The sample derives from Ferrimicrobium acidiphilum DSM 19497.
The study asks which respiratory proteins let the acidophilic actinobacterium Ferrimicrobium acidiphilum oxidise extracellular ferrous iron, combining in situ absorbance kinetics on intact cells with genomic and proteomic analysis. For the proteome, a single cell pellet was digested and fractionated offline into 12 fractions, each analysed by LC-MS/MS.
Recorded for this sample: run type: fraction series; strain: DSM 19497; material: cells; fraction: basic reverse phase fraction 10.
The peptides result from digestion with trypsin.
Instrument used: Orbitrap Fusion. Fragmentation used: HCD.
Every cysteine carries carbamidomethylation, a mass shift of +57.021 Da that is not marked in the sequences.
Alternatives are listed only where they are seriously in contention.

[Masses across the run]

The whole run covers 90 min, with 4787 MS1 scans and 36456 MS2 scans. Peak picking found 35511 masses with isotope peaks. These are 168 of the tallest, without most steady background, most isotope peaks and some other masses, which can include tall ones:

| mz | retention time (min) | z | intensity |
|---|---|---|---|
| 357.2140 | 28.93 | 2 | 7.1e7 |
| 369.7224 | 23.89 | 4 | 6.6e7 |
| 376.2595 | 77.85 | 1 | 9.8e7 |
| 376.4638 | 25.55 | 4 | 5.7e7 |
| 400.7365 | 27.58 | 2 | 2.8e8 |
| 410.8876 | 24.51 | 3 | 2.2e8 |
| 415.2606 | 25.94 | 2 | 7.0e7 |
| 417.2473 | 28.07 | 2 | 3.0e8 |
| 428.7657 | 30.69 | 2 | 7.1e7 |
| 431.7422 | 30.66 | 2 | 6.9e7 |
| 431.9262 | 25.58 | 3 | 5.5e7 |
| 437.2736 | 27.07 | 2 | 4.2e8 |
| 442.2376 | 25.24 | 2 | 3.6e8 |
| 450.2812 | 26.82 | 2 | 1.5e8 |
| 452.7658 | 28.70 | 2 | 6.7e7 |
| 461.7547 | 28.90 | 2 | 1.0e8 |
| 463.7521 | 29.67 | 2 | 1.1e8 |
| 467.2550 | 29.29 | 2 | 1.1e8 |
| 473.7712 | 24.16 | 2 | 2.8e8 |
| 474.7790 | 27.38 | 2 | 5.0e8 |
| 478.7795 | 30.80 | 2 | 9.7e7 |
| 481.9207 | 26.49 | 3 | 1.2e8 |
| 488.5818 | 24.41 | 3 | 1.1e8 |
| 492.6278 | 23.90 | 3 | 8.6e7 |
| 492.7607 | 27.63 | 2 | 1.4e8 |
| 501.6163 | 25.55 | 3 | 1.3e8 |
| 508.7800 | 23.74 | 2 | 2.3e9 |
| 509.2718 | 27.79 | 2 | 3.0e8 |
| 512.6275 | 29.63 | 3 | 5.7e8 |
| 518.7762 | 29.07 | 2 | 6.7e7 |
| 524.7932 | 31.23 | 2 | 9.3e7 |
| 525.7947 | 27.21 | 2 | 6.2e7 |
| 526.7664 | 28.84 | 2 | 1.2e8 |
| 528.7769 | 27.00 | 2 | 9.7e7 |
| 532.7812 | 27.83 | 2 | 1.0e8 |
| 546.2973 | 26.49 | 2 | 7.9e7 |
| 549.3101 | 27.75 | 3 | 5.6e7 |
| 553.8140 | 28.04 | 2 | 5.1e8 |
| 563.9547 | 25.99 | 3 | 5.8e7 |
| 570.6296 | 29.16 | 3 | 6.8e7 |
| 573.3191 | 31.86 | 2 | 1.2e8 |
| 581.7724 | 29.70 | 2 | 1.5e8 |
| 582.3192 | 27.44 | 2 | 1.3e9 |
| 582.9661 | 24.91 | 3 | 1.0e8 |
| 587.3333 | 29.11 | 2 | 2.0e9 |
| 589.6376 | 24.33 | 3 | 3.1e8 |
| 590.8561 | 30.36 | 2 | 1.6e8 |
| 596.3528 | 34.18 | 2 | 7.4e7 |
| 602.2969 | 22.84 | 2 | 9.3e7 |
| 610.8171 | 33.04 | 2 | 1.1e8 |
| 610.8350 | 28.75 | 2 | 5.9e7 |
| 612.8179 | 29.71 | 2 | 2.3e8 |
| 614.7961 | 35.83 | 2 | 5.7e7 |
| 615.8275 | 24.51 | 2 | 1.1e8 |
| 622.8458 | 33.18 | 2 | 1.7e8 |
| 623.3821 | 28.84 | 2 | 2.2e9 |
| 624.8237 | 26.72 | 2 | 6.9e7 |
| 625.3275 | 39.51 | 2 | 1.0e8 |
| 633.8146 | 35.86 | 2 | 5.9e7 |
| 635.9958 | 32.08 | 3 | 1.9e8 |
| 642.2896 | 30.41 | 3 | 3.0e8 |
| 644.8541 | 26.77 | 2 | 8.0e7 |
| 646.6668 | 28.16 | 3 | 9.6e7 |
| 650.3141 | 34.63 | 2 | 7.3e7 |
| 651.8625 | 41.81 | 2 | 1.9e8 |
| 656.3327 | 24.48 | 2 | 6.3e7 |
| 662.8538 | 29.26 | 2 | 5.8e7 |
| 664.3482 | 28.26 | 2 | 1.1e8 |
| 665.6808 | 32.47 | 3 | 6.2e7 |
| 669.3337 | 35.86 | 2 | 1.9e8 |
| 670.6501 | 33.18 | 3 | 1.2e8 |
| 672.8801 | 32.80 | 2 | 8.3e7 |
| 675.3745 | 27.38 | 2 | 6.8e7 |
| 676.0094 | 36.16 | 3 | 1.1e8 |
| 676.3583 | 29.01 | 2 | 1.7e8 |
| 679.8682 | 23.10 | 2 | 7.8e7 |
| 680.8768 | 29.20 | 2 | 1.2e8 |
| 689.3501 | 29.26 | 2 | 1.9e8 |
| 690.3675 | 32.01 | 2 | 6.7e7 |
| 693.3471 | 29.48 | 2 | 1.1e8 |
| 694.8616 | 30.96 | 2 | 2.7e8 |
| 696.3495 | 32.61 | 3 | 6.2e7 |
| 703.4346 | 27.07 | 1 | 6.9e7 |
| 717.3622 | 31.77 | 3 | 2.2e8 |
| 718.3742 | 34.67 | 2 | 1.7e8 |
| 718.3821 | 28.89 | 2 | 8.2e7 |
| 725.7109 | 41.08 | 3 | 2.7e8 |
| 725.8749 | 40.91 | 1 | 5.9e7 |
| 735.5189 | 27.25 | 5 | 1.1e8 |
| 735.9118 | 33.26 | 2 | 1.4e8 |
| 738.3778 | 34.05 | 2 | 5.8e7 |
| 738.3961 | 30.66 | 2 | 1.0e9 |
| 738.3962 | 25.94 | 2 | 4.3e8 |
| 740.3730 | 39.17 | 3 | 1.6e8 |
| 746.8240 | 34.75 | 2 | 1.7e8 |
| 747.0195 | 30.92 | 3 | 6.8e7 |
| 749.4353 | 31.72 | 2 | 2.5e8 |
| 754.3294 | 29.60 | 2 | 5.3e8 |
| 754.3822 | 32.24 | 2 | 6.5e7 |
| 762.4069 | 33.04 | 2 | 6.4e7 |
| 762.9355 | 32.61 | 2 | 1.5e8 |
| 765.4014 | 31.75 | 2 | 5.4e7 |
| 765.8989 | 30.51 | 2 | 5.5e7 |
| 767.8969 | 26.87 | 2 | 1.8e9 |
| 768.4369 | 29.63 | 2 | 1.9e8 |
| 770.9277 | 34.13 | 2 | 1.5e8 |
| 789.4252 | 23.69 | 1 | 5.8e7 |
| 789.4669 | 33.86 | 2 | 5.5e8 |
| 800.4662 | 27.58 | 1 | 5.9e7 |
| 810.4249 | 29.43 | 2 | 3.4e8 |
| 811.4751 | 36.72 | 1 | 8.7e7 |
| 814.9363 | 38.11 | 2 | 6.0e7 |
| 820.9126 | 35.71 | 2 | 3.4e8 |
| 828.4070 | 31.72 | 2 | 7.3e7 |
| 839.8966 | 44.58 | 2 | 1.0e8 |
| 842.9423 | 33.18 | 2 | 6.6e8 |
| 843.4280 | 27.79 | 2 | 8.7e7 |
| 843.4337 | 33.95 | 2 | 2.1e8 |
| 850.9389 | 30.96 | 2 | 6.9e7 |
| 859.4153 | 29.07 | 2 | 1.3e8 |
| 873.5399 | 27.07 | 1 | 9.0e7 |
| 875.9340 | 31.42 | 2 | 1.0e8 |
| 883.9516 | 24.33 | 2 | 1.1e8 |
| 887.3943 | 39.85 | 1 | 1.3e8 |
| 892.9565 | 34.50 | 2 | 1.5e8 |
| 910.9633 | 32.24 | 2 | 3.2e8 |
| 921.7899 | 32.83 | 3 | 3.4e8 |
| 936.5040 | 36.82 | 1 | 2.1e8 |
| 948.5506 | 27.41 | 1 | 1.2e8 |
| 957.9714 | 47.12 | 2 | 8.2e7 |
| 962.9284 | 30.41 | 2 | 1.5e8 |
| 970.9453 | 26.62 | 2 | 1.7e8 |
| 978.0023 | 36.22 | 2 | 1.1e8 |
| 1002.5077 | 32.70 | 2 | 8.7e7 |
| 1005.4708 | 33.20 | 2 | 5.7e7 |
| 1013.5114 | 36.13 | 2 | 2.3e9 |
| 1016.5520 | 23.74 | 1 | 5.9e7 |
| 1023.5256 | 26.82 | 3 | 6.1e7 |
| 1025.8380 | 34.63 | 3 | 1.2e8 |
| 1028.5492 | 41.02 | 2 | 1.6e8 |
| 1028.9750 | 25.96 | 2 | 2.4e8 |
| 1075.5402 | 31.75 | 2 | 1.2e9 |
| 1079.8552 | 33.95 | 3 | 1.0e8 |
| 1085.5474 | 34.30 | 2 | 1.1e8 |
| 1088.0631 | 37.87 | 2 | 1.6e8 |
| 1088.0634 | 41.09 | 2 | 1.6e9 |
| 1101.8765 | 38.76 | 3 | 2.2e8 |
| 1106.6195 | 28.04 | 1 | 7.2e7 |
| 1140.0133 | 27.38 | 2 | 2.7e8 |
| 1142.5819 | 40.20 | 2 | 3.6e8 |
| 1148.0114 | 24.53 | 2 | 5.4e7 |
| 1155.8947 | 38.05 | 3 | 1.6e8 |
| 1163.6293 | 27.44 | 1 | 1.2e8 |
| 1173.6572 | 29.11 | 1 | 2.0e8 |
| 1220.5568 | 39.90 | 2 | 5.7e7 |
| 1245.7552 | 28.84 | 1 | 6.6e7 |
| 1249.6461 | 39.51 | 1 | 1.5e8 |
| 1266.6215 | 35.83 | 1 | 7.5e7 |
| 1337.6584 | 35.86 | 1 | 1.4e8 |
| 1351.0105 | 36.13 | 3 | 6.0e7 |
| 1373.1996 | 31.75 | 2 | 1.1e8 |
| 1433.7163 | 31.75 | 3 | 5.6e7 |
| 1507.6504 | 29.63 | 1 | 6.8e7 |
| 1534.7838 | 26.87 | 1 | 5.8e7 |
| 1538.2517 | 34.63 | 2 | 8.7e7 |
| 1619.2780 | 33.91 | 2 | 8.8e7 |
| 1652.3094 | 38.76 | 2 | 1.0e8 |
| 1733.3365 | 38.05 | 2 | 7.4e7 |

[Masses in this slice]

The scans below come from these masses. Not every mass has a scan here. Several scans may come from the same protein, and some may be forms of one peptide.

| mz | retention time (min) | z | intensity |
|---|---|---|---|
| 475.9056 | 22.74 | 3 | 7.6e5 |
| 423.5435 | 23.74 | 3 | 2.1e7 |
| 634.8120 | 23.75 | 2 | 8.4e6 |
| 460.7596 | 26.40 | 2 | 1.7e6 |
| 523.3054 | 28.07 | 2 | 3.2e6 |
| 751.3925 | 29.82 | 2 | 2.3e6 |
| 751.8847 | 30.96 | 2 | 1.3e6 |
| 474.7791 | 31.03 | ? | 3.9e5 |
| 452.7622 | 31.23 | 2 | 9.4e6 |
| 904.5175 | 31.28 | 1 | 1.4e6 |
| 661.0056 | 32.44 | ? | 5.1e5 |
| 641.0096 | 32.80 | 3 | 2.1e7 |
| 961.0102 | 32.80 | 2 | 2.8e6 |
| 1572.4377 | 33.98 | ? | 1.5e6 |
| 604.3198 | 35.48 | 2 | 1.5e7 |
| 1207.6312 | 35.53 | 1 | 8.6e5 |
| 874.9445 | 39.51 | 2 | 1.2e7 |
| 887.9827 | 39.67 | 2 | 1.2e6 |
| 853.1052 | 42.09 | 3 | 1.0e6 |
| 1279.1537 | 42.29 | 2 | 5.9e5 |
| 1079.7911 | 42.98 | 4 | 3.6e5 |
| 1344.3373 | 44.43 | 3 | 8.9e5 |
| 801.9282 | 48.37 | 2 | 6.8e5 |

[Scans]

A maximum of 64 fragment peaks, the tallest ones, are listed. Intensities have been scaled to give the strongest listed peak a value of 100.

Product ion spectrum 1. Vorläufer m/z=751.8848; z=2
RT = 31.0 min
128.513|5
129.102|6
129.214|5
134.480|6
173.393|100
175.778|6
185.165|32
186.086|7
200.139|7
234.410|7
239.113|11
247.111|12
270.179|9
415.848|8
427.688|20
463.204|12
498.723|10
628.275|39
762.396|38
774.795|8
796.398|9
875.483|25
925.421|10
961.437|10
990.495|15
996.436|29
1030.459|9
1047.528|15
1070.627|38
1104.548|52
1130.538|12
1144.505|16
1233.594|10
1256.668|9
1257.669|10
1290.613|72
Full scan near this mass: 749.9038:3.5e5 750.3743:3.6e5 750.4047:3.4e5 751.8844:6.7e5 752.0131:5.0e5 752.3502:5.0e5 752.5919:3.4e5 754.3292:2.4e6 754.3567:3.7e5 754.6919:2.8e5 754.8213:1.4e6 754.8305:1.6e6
Proposed peptide: VIGEGGN[+0.9840]LGMTQLGR [near certain, 99%]
Source protein: NAD-specific glutamate dehydrogenase (gdhB, A0A0D8FYP6)
Matched peaks:
  1290.613 y13
  1104.548 y11
  762.396 y7
  185.165 a2
  875.483 y8
  1047.528 y10
  990.495 y9
  1233.594 y12
  270.179 b3

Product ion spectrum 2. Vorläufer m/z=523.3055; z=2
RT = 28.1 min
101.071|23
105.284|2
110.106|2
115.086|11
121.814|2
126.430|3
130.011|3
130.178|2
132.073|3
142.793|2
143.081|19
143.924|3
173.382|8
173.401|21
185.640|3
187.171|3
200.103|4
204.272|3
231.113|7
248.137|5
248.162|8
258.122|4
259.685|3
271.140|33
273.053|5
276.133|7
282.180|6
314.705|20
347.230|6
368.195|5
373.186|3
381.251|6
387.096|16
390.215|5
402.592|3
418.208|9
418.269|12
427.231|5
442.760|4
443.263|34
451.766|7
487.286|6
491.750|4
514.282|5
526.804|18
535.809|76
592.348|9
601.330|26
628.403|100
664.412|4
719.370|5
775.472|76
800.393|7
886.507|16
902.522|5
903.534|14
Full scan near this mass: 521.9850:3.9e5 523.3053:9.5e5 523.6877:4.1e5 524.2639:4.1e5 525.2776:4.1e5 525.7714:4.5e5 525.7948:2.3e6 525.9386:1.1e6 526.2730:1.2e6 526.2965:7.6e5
Proposed peptide: AAQFPIAVTK [near certain, 99%]
Source protein: NAD-specific glutamate dehydrogenase (gdhB, A0A0D8FYP6)
Matched peaks:
  628.403 y6
  775.472 y7
  443.263 y8-H2O++
  271.140 b3
  101.071 imm(Q)
  314.705 y6++
  143.081 b2
  886.507 y8-NH3
  903.534 y8
  418.269 y4
  115.086 a2
  418.208 b4
  248.162 y2
  276.133 int(QF)
  381.251 int(PIAV)
  347.230 y3
  282.180 int(PIA)
  390.215 a4
  200.103 int(AQ)
  373.186 int(QFP)

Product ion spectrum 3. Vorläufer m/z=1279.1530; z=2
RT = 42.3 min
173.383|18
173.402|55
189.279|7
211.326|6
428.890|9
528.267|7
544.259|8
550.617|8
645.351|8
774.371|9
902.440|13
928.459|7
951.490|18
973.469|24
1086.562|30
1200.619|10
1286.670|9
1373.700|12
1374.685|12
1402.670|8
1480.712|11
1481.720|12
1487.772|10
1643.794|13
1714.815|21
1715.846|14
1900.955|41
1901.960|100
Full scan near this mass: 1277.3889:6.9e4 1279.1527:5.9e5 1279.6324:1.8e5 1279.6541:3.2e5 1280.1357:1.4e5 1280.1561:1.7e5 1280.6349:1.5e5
Proposed peptide: ELLSDVPTTDLSSILAQQQVQ[+0.9840]DR [long shot, 30%]; alternatively ELLSDVPTTDLSSILAQQ[+0.9840]QVQDR [long shot, 30%]; alternatively ELLSDVPTTDLSSILAQQQ[+0.9840]VQDR [long shot, 25%]; alternatively something unlisted [long shot, 15%]
The peaks do not settle the modification site.
Source protein: NAD-specific glutamate dehydrogenase (gdhB, A0A0D8FYP6)
Matched peaks, assuming the first:
  1900.955 y17
  1086.562 y9
  973.469 y8
  902.440 y7
  1373.700 y12
  774.371 y6
  1286.670 y11
  528.267 int(PTTDL)

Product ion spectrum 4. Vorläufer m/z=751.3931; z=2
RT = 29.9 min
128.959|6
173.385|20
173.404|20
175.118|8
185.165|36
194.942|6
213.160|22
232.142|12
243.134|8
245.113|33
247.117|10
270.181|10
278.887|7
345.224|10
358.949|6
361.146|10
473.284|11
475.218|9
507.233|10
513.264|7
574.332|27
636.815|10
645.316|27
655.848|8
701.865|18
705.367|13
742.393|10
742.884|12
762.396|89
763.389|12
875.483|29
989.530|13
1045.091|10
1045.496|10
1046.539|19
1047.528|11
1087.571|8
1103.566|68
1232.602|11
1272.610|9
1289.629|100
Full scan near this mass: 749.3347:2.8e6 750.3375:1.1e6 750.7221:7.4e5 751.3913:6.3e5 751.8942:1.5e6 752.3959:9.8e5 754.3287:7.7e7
Relative to scan 1, this peptide measures about 0.98 Da lighter. Recurring here: scan 1's b3, y7 and y8. Moved by the same mass: scan 1's y9 to 989.530, y10 to 1046.539, y11 to 1103.566, y12 to 1232.602, y13 to 1289.629.
Proposed peptide: VIGEGGNLGMTQLGR [near certain, 99%]
Source protein: NAD-specific glutamate dehydrogenase (gdhB, A0A0D8FYP6)
Matched peaks:
  1289.629 y13
  762.396 y7
  1103.566 y11
  185.165 a2
  875.483 y8
  574.332 y5
  645.316 y13++
  213.160 b2
  1046.539 y10
  701.865 y14++
  989.530 y9
  705.367 y6
  742.884 precursor-NH3++
  232.142 y2
  473.284 y4
  1232.602 y12
  742.393 precursor-H2O++
  345.224 y3
  636.815 y13-NH3++
  270.181 b3
  1272.610 y13-NH3
  175.118 y1
  513.264 b6

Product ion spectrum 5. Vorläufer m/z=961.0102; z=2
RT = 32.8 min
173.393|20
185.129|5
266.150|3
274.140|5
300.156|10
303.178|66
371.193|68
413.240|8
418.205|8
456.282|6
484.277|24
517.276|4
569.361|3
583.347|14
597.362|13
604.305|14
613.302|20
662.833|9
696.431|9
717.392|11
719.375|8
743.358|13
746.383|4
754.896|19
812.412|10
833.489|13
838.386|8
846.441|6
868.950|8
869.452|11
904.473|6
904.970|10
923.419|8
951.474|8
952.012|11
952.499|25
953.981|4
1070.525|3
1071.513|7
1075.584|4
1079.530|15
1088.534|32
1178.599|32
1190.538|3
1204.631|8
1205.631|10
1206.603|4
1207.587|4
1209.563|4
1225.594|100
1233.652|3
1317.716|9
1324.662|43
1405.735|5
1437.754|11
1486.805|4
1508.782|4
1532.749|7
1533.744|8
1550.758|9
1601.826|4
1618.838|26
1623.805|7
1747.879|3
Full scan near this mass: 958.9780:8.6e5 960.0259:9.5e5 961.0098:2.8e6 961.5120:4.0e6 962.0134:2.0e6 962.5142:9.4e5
Proposed peptide: IALDALVHQNELSVDQR [near certain, 99%]
Source protein: NAD-specific glutamate dehydrogenase (gdhB, A0A0D8FYP6)
Matched peaks:
  1225.594 y10
  371.193 int(ALDA)
  303.178 y2
  1324.662 y11
  1088.534 y9
  1618.838 b15
  952.499 precursor-NH3++
  484.277 b5
  613.302 y10++
  754.896 y13++
  604.305 y5
  833.489 b8
  597.362 b6
  1437.754 y12
  952.012 precursor-H2O++
  869.452 y15++ isotope
  717.392 y6
  812.412 y14++
  1205.631 b11 isotope
  300.156 int(ALD)
  904.970 y16++ isotope
  1317.716 b12
  662.833 y11++
  696.431 b7
  868.950 y15++
  418.205 y3
  413.240 b4
  1204.631 b11
  719.375 y12++
  1623.805 y14
  1071.513 y9-NH3
  456.282 a5
  904.473 y16++
  185.129 b2
  1207.587 y10-H2O
  1601.826 b15-NH3
  1508.782 y13
  1486.805 b14-NH3
  1075.584 b10
  517.276 y4
  746.383 y13-NH3++
  1070.525 y9-H2O

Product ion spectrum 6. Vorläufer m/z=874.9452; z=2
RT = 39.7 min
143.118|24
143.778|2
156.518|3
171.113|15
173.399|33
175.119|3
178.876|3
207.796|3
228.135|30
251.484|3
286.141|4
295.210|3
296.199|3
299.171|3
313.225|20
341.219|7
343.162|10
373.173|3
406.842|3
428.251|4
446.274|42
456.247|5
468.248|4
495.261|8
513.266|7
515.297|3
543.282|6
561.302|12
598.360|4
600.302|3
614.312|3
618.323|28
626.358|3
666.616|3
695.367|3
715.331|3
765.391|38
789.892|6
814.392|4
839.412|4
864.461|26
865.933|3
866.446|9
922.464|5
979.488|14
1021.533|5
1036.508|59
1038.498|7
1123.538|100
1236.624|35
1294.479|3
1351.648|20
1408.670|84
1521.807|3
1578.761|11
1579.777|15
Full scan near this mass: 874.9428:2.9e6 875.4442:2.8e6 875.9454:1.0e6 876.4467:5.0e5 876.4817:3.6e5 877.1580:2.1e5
Proposed peptide: AVGIGDLSGDVFGN[+0.9840]GTLR [near certain, 99%]
Source protein: NAD-specific glutamate dehydrogenase (gdhB, A0A0D8FYP6)
Matched peaks:
  1123.538 y11
  1408.670 y14
  1036.508 y10
  446.274 y4
  765.391 y7
  1236.624 y12
  228.135 b3
  618.323 y6
  864.461 y8
  143.118 a2
  1351.648 y13
  313.225 a4
  171.113 b2
  979.488 y9
  561.302 y5
  343.162 int(GIGD)
  495.261 b6-H2O
  513.266 b6
  341.219 b4
  789.892 y16++
  286.141 int(IGD)
  598.360 a7
  626.358 b7
  373.173 int(GDLS)
  865.933 precursor-H2O++
  175.119 y1
  695.367 b8-H2O

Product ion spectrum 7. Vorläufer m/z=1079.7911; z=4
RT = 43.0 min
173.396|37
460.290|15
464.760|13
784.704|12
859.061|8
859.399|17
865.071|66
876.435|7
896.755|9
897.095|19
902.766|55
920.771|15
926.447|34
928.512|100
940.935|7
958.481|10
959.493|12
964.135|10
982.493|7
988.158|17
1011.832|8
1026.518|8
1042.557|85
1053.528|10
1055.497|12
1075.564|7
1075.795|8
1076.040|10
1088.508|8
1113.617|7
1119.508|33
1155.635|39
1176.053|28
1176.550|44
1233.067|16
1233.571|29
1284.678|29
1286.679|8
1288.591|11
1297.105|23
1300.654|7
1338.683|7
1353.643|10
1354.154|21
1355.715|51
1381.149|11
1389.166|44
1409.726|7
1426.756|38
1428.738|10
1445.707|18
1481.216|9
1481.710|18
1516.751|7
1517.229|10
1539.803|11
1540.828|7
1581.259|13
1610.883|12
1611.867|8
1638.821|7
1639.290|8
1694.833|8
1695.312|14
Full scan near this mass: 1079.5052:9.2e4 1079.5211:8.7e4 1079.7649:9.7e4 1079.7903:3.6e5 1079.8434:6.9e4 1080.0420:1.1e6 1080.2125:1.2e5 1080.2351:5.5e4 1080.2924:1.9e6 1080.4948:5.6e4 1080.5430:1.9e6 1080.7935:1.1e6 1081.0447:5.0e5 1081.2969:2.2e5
Proposed peptide: ERVEQSLASIWHGEEENDQLNQLAIAAELNPEEISVVR [very likely, 90%]
Source protein: NAD-specific glutamate dehydrogenase (gdhB, A0A0D8FYP6)
Matched peaks:
  928.512 y8
  1042.557 y9
  865.071 b22+++
  902.766 b23+++
  1355.715 y12
  1389.166 b24++
  1176.550 b20++ isotope
  1155.635 y10
  1426.756 y13
  926.447 b24+++
  1119.508 b19++
  1284.678 y11
  1233.571 b21++ isotope
  1176.053 b20++
  1297.105 b22++
  1354.154 b23++ isotope
  1445.707 b25++
  1481.710 b26++ isotope
  1233.067 b21++
  460.290 y4
  1581.259 b28++
  464.760 y8++
  1610.883 y15
  1288.591 b22-NH3++
  964.135 b25+++
  1353.643 b23++
  1481.216 b26++
  1694.833 b30++
  1338.683 y12-NH3
  940.935 b16++
  1516.751 b27++
  1409.726 y13-NH3
  982.493 b9-H2O
  876.435 b15++

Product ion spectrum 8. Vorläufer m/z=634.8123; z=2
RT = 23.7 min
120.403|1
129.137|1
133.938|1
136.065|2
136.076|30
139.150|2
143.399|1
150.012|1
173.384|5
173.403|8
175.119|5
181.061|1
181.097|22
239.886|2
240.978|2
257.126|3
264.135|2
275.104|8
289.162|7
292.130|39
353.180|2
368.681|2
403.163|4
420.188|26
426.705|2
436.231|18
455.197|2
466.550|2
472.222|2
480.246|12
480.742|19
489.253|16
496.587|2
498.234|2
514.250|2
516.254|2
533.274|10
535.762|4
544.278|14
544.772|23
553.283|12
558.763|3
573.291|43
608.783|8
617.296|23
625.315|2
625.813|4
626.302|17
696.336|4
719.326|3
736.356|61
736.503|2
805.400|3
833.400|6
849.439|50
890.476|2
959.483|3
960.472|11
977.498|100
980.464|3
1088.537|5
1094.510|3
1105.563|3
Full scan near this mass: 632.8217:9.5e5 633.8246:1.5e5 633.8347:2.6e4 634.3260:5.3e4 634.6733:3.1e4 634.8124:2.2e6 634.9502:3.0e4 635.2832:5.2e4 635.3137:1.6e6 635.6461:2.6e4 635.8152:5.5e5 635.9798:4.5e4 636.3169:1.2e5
Proposed peptide: YQQLYHFNR [near certain, 99%]
Source protein: NAD-specific glutamate dehydrogenase (gdhB, A0A0D8FYP6)
Matched peaks:
  977.498 y7
  736.356 y5
  849.439 y6
  573.291 y4
  292.130 b2
  136.076 imm(Y)
  420.188 b3
  544.772 y8-NH3++
  480.742 y7-NH3++
  436.231 y3
  626.302 precursor-NH3++
  489.253 y7++
  553.283 y8++
  960.472 y7-NH3
  533.274 b4
  275.104 b2-NH3
  289.162 y2
  833.400 b6
  1088.537 y8-NH3
  175.119 y1
  625.813 precursor-H2O++
  696.336 b5
  403.163 b3-NH3
  257.126 int(QQ)
  980.464 b7
  1094.510 b8
  1105.563 y8
  719.326 y5-NH3
  805.400 a6
  264.135 a2
  368.681 y5++

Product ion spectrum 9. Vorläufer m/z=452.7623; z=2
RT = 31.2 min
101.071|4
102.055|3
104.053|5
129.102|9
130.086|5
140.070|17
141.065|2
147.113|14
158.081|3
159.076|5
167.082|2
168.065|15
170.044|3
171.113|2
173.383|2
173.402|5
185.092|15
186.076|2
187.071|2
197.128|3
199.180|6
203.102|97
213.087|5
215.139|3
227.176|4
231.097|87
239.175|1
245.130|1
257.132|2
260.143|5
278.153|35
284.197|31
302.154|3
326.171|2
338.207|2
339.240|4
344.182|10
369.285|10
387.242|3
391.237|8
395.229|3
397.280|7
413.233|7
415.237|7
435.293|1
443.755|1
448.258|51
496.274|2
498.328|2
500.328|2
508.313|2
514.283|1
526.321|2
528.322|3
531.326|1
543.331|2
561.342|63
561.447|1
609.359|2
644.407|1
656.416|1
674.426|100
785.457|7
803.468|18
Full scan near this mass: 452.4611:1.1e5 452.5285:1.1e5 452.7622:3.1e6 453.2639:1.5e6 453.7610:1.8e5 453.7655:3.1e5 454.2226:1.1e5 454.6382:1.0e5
Proposed peptide: TEILGLMK [near certain, 99%]
Source protein: NAD-specific glutamate dehydrogenase (gdhB, A0A0D8FYP6)
Matched peaks:
  674.426 y6
  203.102 a2
  231.097 b2
  561.342 y5
  448.258 y4
  278.153 y2
  284.197 int(ILG)
  803.468 y7
  147.113 y1
  344.182 b3
  129.102 y1-H2O
  391.237 y3
  397.280 int(ILGL)
  415.237 int(LGLM)
  785.457 y7-H2O
  199.180 int(IL-CO)
  130.086 y1-NH3
  213.087 b2-H2O
  104.053 imm(M)
  260.143 y2-H2O
  227.176 int(IL)
  302.154 int(GLM)
  102.055 imm(E)
  171.113 int(LG)
  326.171 b3-H2O
  609.359 b6-H2O
  496.274 b5-H2O
  443.755 precursor-H2O++
  514.283 b5
  245.130 int(LM)

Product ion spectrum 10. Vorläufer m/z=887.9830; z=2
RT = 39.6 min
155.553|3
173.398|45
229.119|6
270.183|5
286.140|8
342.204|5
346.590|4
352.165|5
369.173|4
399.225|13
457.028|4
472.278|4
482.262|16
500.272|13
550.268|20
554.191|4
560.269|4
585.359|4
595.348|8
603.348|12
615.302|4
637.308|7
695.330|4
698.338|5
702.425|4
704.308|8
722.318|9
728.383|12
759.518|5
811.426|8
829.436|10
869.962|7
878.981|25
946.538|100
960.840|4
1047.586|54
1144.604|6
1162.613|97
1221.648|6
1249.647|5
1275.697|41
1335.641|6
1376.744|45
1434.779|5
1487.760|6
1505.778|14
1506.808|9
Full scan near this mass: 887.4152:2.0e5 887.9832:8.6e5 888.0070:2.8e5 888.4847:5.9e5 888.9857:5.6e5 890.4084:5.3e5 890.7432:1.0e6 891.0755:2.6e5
Proposed peptide: IGVETLDTPFVTEVVR [near certain, 99%]
Source protein: Methyl-accepting chemotaxis protein McpA (mcpA, A0A0D8FWC1)
Matched peaks:
  946.538 y8
  1162.613 y10
  1047.586 y9
  1376.744 y12
  1275.697 y11
  878.981 precursor-H2O++
  482.262 b5-H2O
  1505.778 y13
  500.272 b5
  399.225 b4
  603.348 y5
  728.383 b7
  829.436 b8
  595.348 b6-H2O
  286.140 int(GVE)
  811.426 b8-H2O
  229.119 int(VE)
  1144.604 y10-H2O
  270.183 b3
  472.278 a5

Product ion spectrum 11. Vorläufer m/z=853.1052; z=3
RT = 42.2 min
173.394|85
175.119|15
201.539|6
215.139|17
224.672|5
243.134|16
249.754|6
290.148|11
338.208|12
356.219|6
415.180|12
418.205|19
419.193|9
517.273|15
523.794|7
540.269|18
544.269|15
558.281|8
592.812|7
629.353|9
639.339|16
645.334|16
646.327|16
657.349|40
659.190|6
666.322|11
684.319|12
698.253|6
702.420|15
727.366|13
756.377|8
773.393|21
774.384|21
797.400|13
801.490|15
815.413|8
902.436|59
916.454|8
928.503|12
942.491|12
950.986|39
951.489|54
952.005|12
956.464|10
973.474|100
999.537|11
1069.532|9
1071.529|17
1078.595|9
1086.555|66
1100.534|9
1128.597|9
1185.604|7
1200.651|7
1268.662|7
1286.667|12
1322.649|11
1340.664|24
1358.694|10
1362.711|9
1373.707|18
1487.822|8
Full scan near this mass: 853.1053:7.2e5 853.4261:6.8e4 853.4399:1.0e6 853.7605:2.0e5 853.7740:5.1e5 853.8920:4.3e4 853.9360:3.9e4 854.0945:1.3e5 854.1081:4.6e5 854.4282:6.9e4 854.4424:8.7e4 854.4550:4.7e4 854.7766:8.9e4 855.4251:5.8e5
Proposed peptide: ELLSDVPTTDLSSILAQ[+0.9840]QQVQDR [likely, 80%]; alternatively ELLSDVPTTDLSSILAQQ[+0.9840]QVQDR [long shot, 15%]
The peaks do not settle the modification site.
Source protein: NAD-specific glutamate dehydrogenase (gdhB, A0A0D8FYP6)
Matched peaks, assuming the first:
  973.474 y8
  1086.555 y9
  902.436 y7
  951.489 y17++ isotope
  657.349 b6
  950.986 y17++
  1340.664 b13-H2O
  773.393 y6
  418.205 y3
  540.269 b5-H2O
  1373.707 y12
  1071.529 b10
  215.139 a2
  243.134 b2
  639.339 b6-H2O
  645.334 y5
  517.273 y4
  175.119 y1
  338.208 b3-H2O
  415.180 int(PTTD)
  1286.667 y11
  290.148 y2
  629.353 a6
  1069.532 y9-NH3
  756.377 y6-NH3
  558.281 b5
  1268.662 y11-H2O
  356.219 b3

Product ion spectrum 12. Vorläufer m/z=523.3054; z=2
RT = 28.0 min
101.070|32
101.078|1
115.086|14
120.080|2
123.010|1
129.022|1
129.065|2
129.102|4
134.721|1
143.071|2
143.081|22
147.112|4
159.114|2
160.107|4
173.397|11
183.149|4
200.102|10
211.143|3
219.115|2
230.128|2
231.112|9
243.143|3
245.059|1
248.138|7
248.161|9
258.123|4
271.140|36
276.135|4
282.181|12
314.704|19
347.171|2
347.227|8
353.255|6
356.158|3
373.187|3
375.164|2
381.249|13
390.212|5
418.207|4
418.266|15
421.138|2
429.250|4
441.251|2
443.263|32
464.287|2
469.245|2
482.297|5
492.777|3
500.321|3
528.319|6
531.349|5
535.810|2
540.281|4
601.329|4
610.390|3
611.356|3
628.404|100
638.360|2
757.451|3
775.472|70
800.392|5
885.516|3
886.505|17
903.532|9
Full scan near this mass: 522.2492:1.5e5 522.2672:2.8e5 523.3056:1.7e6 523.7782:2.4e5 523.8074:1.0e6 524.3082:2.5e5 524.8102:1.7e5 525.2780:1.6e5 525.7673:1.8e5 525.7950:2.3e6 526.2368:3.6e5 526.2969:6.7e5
The same precursor as scan 2 and at about the same time. Shared peaks include scan 2's b4, y2, y3, y4, y6, y6++, y7 and y8.
Proposed peptide: AAQFPIAVTK [near certain, 99%]
Source protein: NAD-specific glutamate dehydrogenase (gdhB, A0A0D8FYP6)
Matched peaks:
  628.404 y6
  775.472 y7
  271.140 b3
  101.070 imm(Q)
  443.263 y8-H2O++
  143.081 b2
  314.704 y6++
  886.505 y8-NH3
  418.266 y4
  115.086 a2
  381.249 int(PIAV)
  282.181 int(PIA)
  200.102 int(AQ)
  248.161 y2
  903.532 y8
  347.227 y3
  248.138 int(QF-CO)
  531.349 y5
  390.212 a4
  482.297 int(PIAVT)
  418.207 b4
  429.250 int(FPIA)
  276.135 int(QF)
  183.149 int(PI-CO)
  129.102 y1-H2O
  147.112 y1
  610.390 y6-H2O
  211.143 int(PI)
  243.143 a3
  885.516 y8-H2O
  373.187 int(QFP)
  757.451 y7-H2O
  347.171 int(AQF)
  120.080 imm(F)

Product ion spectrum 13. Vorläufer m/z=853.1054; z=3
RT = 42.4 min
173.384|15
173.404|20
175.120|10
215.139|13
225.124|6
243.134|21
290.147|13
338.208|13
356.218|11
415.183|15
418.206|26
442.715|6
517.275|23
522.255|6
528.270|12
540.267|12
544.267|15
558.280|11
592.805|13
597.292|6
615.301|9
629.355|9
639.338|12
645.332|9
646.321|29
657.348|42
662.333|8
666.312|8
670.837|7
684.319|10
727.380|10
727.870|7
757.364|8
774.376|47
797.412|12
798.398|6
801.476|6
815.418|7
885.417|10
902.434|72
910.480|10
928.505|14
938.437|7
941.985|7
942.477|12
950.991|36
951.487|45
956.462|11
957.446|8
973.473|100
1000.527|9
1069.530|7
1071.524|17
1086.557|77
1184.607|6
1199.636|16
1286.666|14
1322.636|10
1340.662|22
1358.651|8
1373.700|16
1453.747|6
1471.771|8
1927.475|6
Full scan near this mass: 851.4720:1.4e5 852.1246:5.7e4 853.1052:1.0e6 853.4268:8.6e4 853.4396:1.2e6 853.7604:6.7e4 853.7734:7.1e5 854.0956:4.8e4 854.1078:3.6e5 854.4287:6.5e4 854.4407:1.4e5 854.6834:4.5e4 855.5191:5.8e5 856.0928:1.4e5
Proposed peptide: ELLSDVPTTDLSSILAQQQ[+0.9840]VQDR [toss-up, 60%]; alternatively ELLSDVPTTDLSSILAQQ[+0.9840]QVQDR [toss-up, 40%]
The peaks do not settle the modification site.
Source protein: NAD-specific glutamate dehydrogenase (gdhB, A0A0D8FYP6)
Matched peaks, assuming the first:
  973.473 y8
  1086.557 y9
  902.434 y7
  774.376 y6
  951.487 y17++ isotope
  657.348 b6
  950.991 y17++
  646.321 y5
  418.206 y3
  517.275 y4
  1340.662 b13-H2O
  243.134 b2
  1071.524 b10
  1199.636 y10
  1373.700 y12
  415.183 int(PTTD)
  1286.666 y11
  338.208 b3-H2O
  215.139 a2
  290.147 y2
  540.267 b5-H2O
  528.270 int(PTTDL)
  942.477 y17-NH3++
  639.338 b6-H2O
  356.218 b3
  558.280 b5
  885.417 y7-NH3
  175.120 y1
  629.355 a6
  615.301 int(PTTDLS)
  1000.527 y18++
  1471.771 b14
  941.985 y17-H2O++
  1069.530 y9-NH3
  1184.607 b11
  442.715 y7-H2O++
  1453.747 b14-H2O
  225.124 b2-H2O

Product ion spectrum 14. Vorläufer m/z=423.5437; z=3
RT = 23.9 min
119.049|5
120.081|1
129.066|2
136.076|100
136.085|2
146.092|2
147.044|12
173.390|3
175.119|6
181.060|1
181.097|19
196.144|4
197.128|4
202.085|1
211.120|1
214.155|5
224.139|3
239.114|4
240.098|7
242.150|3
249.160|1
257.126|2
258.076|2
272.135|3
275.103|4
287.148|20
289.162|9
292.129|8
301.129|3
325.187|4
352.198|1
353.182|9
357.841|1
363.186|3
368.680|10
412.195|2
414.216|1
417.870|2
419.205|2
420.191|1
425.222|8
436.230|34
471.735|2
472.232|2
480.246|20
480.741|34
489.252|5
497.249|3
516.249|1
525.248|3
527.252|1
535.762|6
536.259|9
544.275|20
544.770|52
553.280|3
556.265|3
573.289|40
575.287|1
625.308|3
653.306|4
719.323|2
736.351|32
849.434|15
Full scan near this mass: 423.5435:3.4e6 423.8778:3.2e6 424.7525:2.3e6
Same neutral mass as scan 8, in a different charge state and at about the same time. The peaks in common include that scan's y2, y3, y4, y5, y5++, y6, y7++ and y8++.
Proposed peptide: YQQLYHFNR [near certain, 99%]
Source protein: NAD-specific glutamate dehydrogenase (gdhB, A0A0D8FYP6)
Matched peaks:
  136.076 imm(Y)
  544.770 y8-NH3++
  573.289 y4
  480.741 y7-NH3++
  436.230 y3
  736.351 y5
  287.148 y4++
  849.434 y6
  368.680 y5++
  289.162 y2
  425.222 y6++
  292.129 b2
  175.119 y1
  489.252 y7++
  214.155 int(QL-CO)
  275.103 b2-NH3
  301.129 int(YH)
  272.135 y2-NH3
  556.265 y4-NH3
  553.280 y8++
  242.150 int(QL)
  419.205 y3-NH3
  719.323 y5-NH3
  257.126 int(QQ)
  417.870 precursor-NH3+++
  420.191 b3
  120.081 imm(F)
  414.216 int(LYH)
  516.249 b4-NH3

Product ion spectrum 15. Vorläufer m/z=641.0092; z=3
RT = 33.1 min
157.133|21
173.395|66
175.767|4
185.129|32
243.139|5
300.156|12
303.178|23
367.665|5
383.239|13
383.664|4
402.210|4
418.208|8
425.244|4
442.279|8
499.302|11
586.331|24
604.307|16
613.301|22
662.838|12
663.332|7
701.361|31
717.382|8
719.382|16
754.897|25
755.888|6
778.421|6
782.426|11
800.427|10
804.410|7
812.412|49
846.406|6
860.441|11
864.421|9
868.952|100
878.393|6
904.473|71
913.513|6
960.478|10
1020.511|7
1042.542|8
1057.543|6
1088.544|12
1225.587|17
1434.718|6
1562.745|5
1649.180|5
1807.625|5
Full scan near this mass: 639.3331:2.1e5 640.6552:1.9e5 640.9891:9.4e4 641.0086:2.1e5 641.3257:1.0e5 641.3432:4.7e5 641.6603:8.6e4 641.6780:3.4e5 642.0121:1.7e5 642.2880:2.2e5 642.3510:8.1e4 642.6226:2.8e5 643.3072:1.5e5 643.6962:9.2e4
The same neutral mass as scan 5, in a different charge state and at about the same time. Recurring here: scan 5's y10, y10++, y11++, y12++, y13++, y14++, y15++ and y16++.
Proposed peptide: IALDALVHQNELSVDQR [near certain, 99%]
Source protein: NAD-specific glutamate dehydrogenase (gdhB, A0A0D8FYP6)
Matched peaks:
  868.952 y15++
  904.473 y16++
  812.412 y14++
  185.129 b2
  754.897 y13++
  303.178 y2
  613.301 y10++
  157.133 a2
  1225.587 y10
  719.382 y12++
  604.307 y5
  1088.544 y9
  662.838 y11++
  300.156 int(ALD)
  860.441 y15-NH3++
  960.478 y8
  717.382 y6
  418.208 y3

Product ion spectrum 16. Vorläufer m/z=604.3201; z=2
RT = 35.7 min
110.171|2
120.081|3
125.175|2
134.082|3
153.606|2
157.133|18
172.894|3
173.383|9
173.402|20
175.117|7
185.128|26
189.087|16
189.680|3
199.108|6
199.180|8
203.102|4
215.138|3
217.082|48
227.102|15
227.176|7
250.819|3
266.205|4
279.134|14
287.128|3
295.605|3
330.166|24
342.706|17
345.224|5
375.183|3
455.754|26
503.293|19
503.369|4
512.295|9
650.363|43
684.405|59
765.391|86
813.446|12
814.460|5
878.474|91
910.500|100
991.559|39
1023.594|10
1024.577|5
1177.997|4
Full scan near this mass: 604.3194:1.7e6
Proposed peptide: SEILDFSQLR [near certain, 99%]
Source protein: NAD-specific glutamate dehydrogenase (gdhB, A0A0D8FYP6)
Matched peaks:
  878.474 y7
  765.391 y6
  217.082 b2
  650.363 y5
  991.559 y8
  330.166 b3
  503.293 y4
  189.087 a2
  199.180 int(IL-CO)
  175.117 y1
  227.176 int(IL)
  120.081 imm(F)

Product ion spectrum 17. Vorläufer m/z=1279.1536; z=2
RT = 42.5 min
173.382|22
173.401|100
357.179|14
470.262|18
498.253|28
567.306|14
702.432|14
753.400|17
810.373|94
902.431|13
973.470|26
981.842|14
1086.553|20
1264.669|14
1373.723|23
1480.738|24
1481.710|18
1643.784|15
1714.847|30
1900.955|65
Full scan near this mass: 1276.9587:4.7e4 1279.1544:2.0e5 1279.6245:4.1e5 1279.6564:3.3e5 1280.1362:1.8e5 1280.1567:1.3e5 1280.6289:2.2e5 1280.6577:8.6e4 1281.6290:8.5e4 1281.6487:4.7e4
Proposed peptide: ELLSDVPTTDLSSILAQ[+0.9840]QQVQDR [long shot, 15%]; alternatively ELLSDVPTTDLSSILAQQQVQ[+0.9840]DR [long shot, 15%]; alternatively ELLSDVPTTDLSSILAQQ[+0.9840]QVQDR [long shot, 15%]; alternatively ELLSDVPTTDLSSILAQQQ[+0.9840]VQDR [long shot, 15%]; alternatively something unlisted [toss-up, 40%]
The peaks do not settle the modification site.
Source protein: NAD-specific glutamate dehydrogenase (gdhB, A0A0D8FYP6), if the peptide is right
Matched peaks, assuming the first:
  1900.955 y17
  973.470 y8
  1086.553 y9
  902.431 y7

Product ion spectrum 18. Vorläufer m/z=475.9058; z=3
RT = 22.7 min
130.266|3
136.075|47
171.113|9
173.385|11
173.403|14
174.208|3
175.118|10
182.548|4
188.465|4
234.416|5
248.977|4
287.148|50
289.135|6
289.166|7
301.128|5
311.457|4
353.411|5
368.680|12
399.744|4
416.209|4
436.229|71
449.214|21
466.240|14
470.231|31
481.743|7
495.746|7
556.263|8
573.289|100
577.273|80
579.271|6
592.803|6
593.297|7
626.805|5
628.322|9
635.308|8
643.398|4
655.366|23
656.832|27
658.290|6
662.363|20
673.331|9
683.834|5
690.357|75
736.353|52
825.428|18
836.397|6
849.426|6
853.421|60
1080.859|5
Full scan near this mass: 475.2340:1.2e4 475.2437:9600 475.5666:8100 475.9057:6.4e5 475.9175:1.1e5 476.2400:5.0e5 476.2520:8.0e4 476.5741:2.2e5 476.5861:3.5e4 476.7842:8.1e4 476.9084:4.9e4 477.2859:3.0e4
Compared with scan 8, the neutral mass is about 157.09 Da heavier. Recurring here: that scan's y1, y3, y4, y5 and y5++. Moved by the same mass: scan 8's b2 to 449.214 (b3 here), b3 to 577.273 (b4 here), b4 to 690.357 (b5 here), b5 to 853.421 (b6 here).
Proposed peptide: RYQ[+0.9840]QLYHFNR [very likely, 95%]
Source protein: NAD-specific glutamate dehydrogenase (gdhB, A0A0D8FYP6)
Matched peaks:
  573.289 y4
  577.273 b4
  690.357 b5
  436.229 y3
  853.421 b6
  736.353 y5
  287.148 y4++
  136.075 imm(Y)
  470.231 precursor-NH3+++
  449.214 b3
  662.363 a5
  825.428 a6
  368.680 y5++
  175.118 y1
  673.331 b5-NH3
  635.308 y9++
  556.263 y4-NH3
  495.746 b7++
  836.397 b6-NH3
  301.128 int(YH)

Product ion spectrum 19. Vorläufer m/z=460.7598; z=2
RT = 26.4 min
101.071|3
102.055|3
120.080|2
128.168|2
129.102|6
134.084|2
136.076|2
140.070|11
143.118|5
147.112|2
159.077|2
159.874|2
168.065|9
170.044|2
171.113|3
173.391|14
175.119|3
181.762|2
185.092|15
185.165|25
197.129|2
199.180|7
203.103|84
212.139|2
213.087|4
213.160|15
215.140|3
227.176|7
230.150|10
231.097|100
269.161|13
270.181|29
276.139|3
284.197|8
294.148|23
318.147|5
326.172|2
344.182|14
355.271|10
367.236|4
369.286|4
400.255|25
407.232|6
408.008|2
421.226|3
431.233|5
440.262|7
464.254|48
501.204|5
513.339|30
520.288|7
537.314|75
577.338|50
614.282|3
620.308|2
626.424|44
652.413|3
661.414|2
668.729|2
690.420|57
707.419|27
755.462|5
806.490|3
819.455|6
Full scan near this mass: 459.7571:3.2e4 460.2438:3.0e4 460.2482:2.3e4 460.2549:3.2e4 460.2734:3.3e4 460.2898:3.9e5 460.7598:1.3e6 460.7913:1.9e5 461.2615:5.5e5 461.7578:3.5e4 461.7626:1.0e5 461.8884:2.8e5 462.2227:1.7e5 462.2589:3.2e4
Compared with scan 9, this peptide measures about 16.00 Da heavier. Recurring here: that scan's b2, b3 and y1. Shifted by that mass: that scan's y2 to 294.148, y3 to 407.232, y4 to 464.254, y5 to 577.338, y6 to 690.420.
Proposed peptide: TEILGLM[+15.9949]K [near certain, 99%]
Source protein: NAD-specific glutamate dehydrogenase (gdhB, A0A0D8FYP6)
Matched peaks:
  231.097 b2
  203.103 a2
  690.420 y6
  577.338 y5
  464.254 y4
  626.424 y6-CH4SO
  513.339 y5-CH4SO
  400.255 y4-CH4SO
  294.148 y2
  344.182 b3
  230.150 y2-CH4SO
  284.197 int(ILG)
  199.180 int(IL-CO)
  227.176 int(IL)
  129.102 y1-H2O
  407.232 y3
  318.147 int(GLM[+15.9949])
  431.233 int(LGLM[+15.9949])
  143.118 int(LG-CO)
  755.462 y7-CH4SO
  213.087 b2-H2O
  276.139 y2-H2O
  102.055 imm(E)
  171.113 int(LG)
  147.112 y1
  326.172 b3-H2O

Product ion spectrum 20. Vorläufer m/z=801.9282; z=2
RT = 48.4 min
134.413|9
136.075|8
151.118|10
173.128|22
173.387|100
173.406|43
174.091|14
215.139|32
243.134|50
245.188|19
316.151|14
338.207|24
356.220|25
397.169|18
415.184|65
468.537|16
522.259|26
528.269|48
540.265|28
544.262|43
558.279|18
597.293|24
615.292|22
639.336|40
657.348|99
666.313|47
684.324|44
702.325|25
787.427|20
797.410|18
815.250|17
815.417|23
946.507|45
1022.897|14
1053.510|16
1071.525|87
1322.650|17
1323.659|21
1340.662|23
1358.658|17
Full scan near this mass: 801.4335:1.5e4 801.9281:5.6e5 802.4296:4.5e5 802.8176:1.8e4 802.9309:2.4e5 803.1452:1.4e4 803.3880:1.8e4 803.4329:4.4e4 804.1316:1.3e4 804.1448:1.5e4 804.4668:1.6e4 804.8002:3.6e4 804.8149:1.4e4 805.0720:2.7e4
Proposed peptide: ELLSDVPTTDLSSIL [very likely, 90%]
Source protein: NAD-specific glutamate dehydrogenase (gdhB, A0A0D8FYP6)
Matched peaks:
  657.348 b6
  1071.525 b10
  415.184 int(PTTD)
  243.134 b2
  528.269 int(PTTDL)
  946.507 y9
  639.336 b6-H2O
  215.139 a2
  540.265 b5-H2O
  356.220 b3
  338.207 b3-H2O
  1340.662 b13-H2O
  245.188 y2
  558.279 b5
  1358.658 b13
  1053.510 b10-H2O
  316.151 int(LSD)

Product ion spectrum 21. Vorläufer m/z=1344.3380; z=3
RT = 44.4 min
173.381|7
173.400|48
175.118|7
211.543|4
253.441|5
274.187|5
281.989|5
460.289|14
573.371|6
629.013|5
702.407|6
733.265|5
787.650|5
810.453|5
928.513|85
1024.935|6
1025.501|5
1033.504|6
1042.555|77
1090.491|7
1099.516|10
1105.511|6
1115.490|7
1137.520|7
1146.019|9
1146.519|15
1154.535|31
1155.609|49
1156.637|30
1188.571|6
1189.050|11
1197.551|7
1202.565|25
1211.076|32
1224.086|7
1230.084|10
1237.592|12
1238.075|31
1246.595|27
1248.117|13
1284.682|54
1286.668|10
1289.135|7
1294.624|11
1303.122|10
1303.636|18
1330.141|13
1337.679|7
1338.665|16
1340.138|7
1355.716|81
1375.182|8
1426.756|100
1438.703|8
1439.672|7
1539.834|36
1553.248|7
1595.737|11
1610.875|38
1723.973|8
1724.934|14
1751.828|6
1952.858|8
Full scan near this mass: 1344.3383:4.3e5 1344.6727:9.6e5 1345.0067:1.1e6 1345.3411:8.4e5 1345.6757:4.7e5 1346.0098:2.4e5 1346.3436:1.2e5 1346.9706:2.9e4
Compared with scan 7, this peptide measures about 285.14 Da lighter. Recurring here: that scan's y4, y8, y9, y11, y12, y13 and y15. Moved by the same mass, divided by the ion's charge: scan 7's b21++ to 1090.491 (b19++ here), b22++ to 1154.535 (b20++ here), b23++ to 1211.076 (b21++ here), b24++ to 1246.595 (b22++ here), b25++ to 1303.122 (b23++ here).
Proposed peptide: VEQSLASIWHGEEENDQLNQLAIAAELNPEEISVVR [very likely, 90%]
Source protein: NAD-specific glutamate dehydrogenase (gdhB, A0A0D8FYP6)
Matched peaks:
  1426.756 y13
  928.513 y8
  1355.716 y12
  1042.555 y9
  1284.682 y11
  1610.875 y15
  1539.834 y14
  1211.076 b21++
  1154.535 b20++
  1238.075 b22-NH3++
  1246.595 b22++
  1202.565 b21-NH3++
  1338.665 b24++
  1146.519 b20-NH3++ isotope
  460.289 y4
  1330.141 b24-NH3++
  1237.592 b22-H2O++
  1595.737 b14
  1294.624 b23-NH3++
  1303.122 b23++
  1146.019 b20-NH3++
  1723.973 y16
  1952.858 b17
  1438.703 b26++
  1090.491 b19++
  175.118 y1
  702.407 y6
  573.371 y5
  274.187 y2

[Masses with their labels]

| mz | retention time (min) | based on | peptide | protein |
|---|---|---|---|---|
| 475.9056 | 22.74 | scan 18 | RYQ[+0.9840]QLYHFNR | gdhB |
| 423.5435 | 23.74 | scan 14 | YQQLYHFNR | gdhB |
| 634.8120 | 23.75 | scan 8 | YQQLYHFNR | gdhB |
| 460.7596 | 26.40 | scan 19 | TEILGLM[+15.9949]K | gdhB |
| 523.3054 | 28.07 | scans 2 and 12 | AAQFPIAVTK | gdhB |
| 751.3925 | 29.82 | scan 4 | VIGEGGNLGMTQLGR | gdhB |
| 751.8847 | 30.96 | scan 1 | VIGEGGN[+0.9840]LGMTQLGR | gdhB |
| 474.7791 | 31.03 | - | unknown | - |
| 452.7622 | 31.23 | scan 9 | TEILGLMK | gdhB |
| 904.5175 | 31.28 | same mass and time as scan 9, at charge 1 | TEILGLMK | gdhB |
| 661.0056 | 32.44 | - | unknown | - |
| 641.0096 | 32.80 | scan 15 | IALDALVHQNELSVDQR | gdhB |
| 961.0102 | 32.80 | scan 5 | IALDALVHQNELSVDQR | gdhB |
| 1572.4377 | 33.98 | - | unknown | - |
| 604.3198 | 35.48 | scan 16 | SEILDFSQLR | gdhB |
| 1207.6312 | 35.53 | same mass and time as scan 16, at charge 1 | SEILDFSQLR | gdhB |
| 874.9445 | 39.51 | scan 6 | AVGIGDLSGDVFGN[+0.9840]GTLR | gdhB |
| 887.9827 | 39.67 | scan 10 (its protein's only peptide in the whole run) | IGVETLDTPFVTEVVR | mcpA (rests on one peptide) |
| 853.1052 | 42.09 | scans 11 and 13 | ELLSDVPTTDLSSILAQ[+0.9840]QQVQDR (site uncertain) | gdhB |
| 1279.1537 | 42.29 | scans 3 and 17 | ELLSDVPTTDLSSILAQQQVQ[+0.9840]DR (site uncertain) | gdhB |
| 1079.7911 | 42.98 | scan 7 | ERVEQSLASIWHGEEENDQLNQLAIAAELNPEEISVVR | gdhB |
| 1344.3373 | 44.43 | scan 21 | VEQSLASIWHGEEENDQLNQLAIAAELNPEEISVVR | gdhB |
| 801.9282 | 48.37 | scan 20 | ELLSDVPTTDLSSIL | gdhB |

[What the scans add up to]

- Scans 1, 2, 3, 4, 5, 6, 7, 8, 9, 11, 12, 13, 14, 15, 16, 18, 19, 20 and 21: 12 peptides of NAD-specific glutamate dehydrogenase (gdhB, A0A0D8FYP6). These scans cover residues 175-184, 197-206, 289-298, 613-650, 803-810, 954-971, 1107-1121, 1153-1169 and 1489-1511 of its 1555 residues. Scan 17 may belong here too.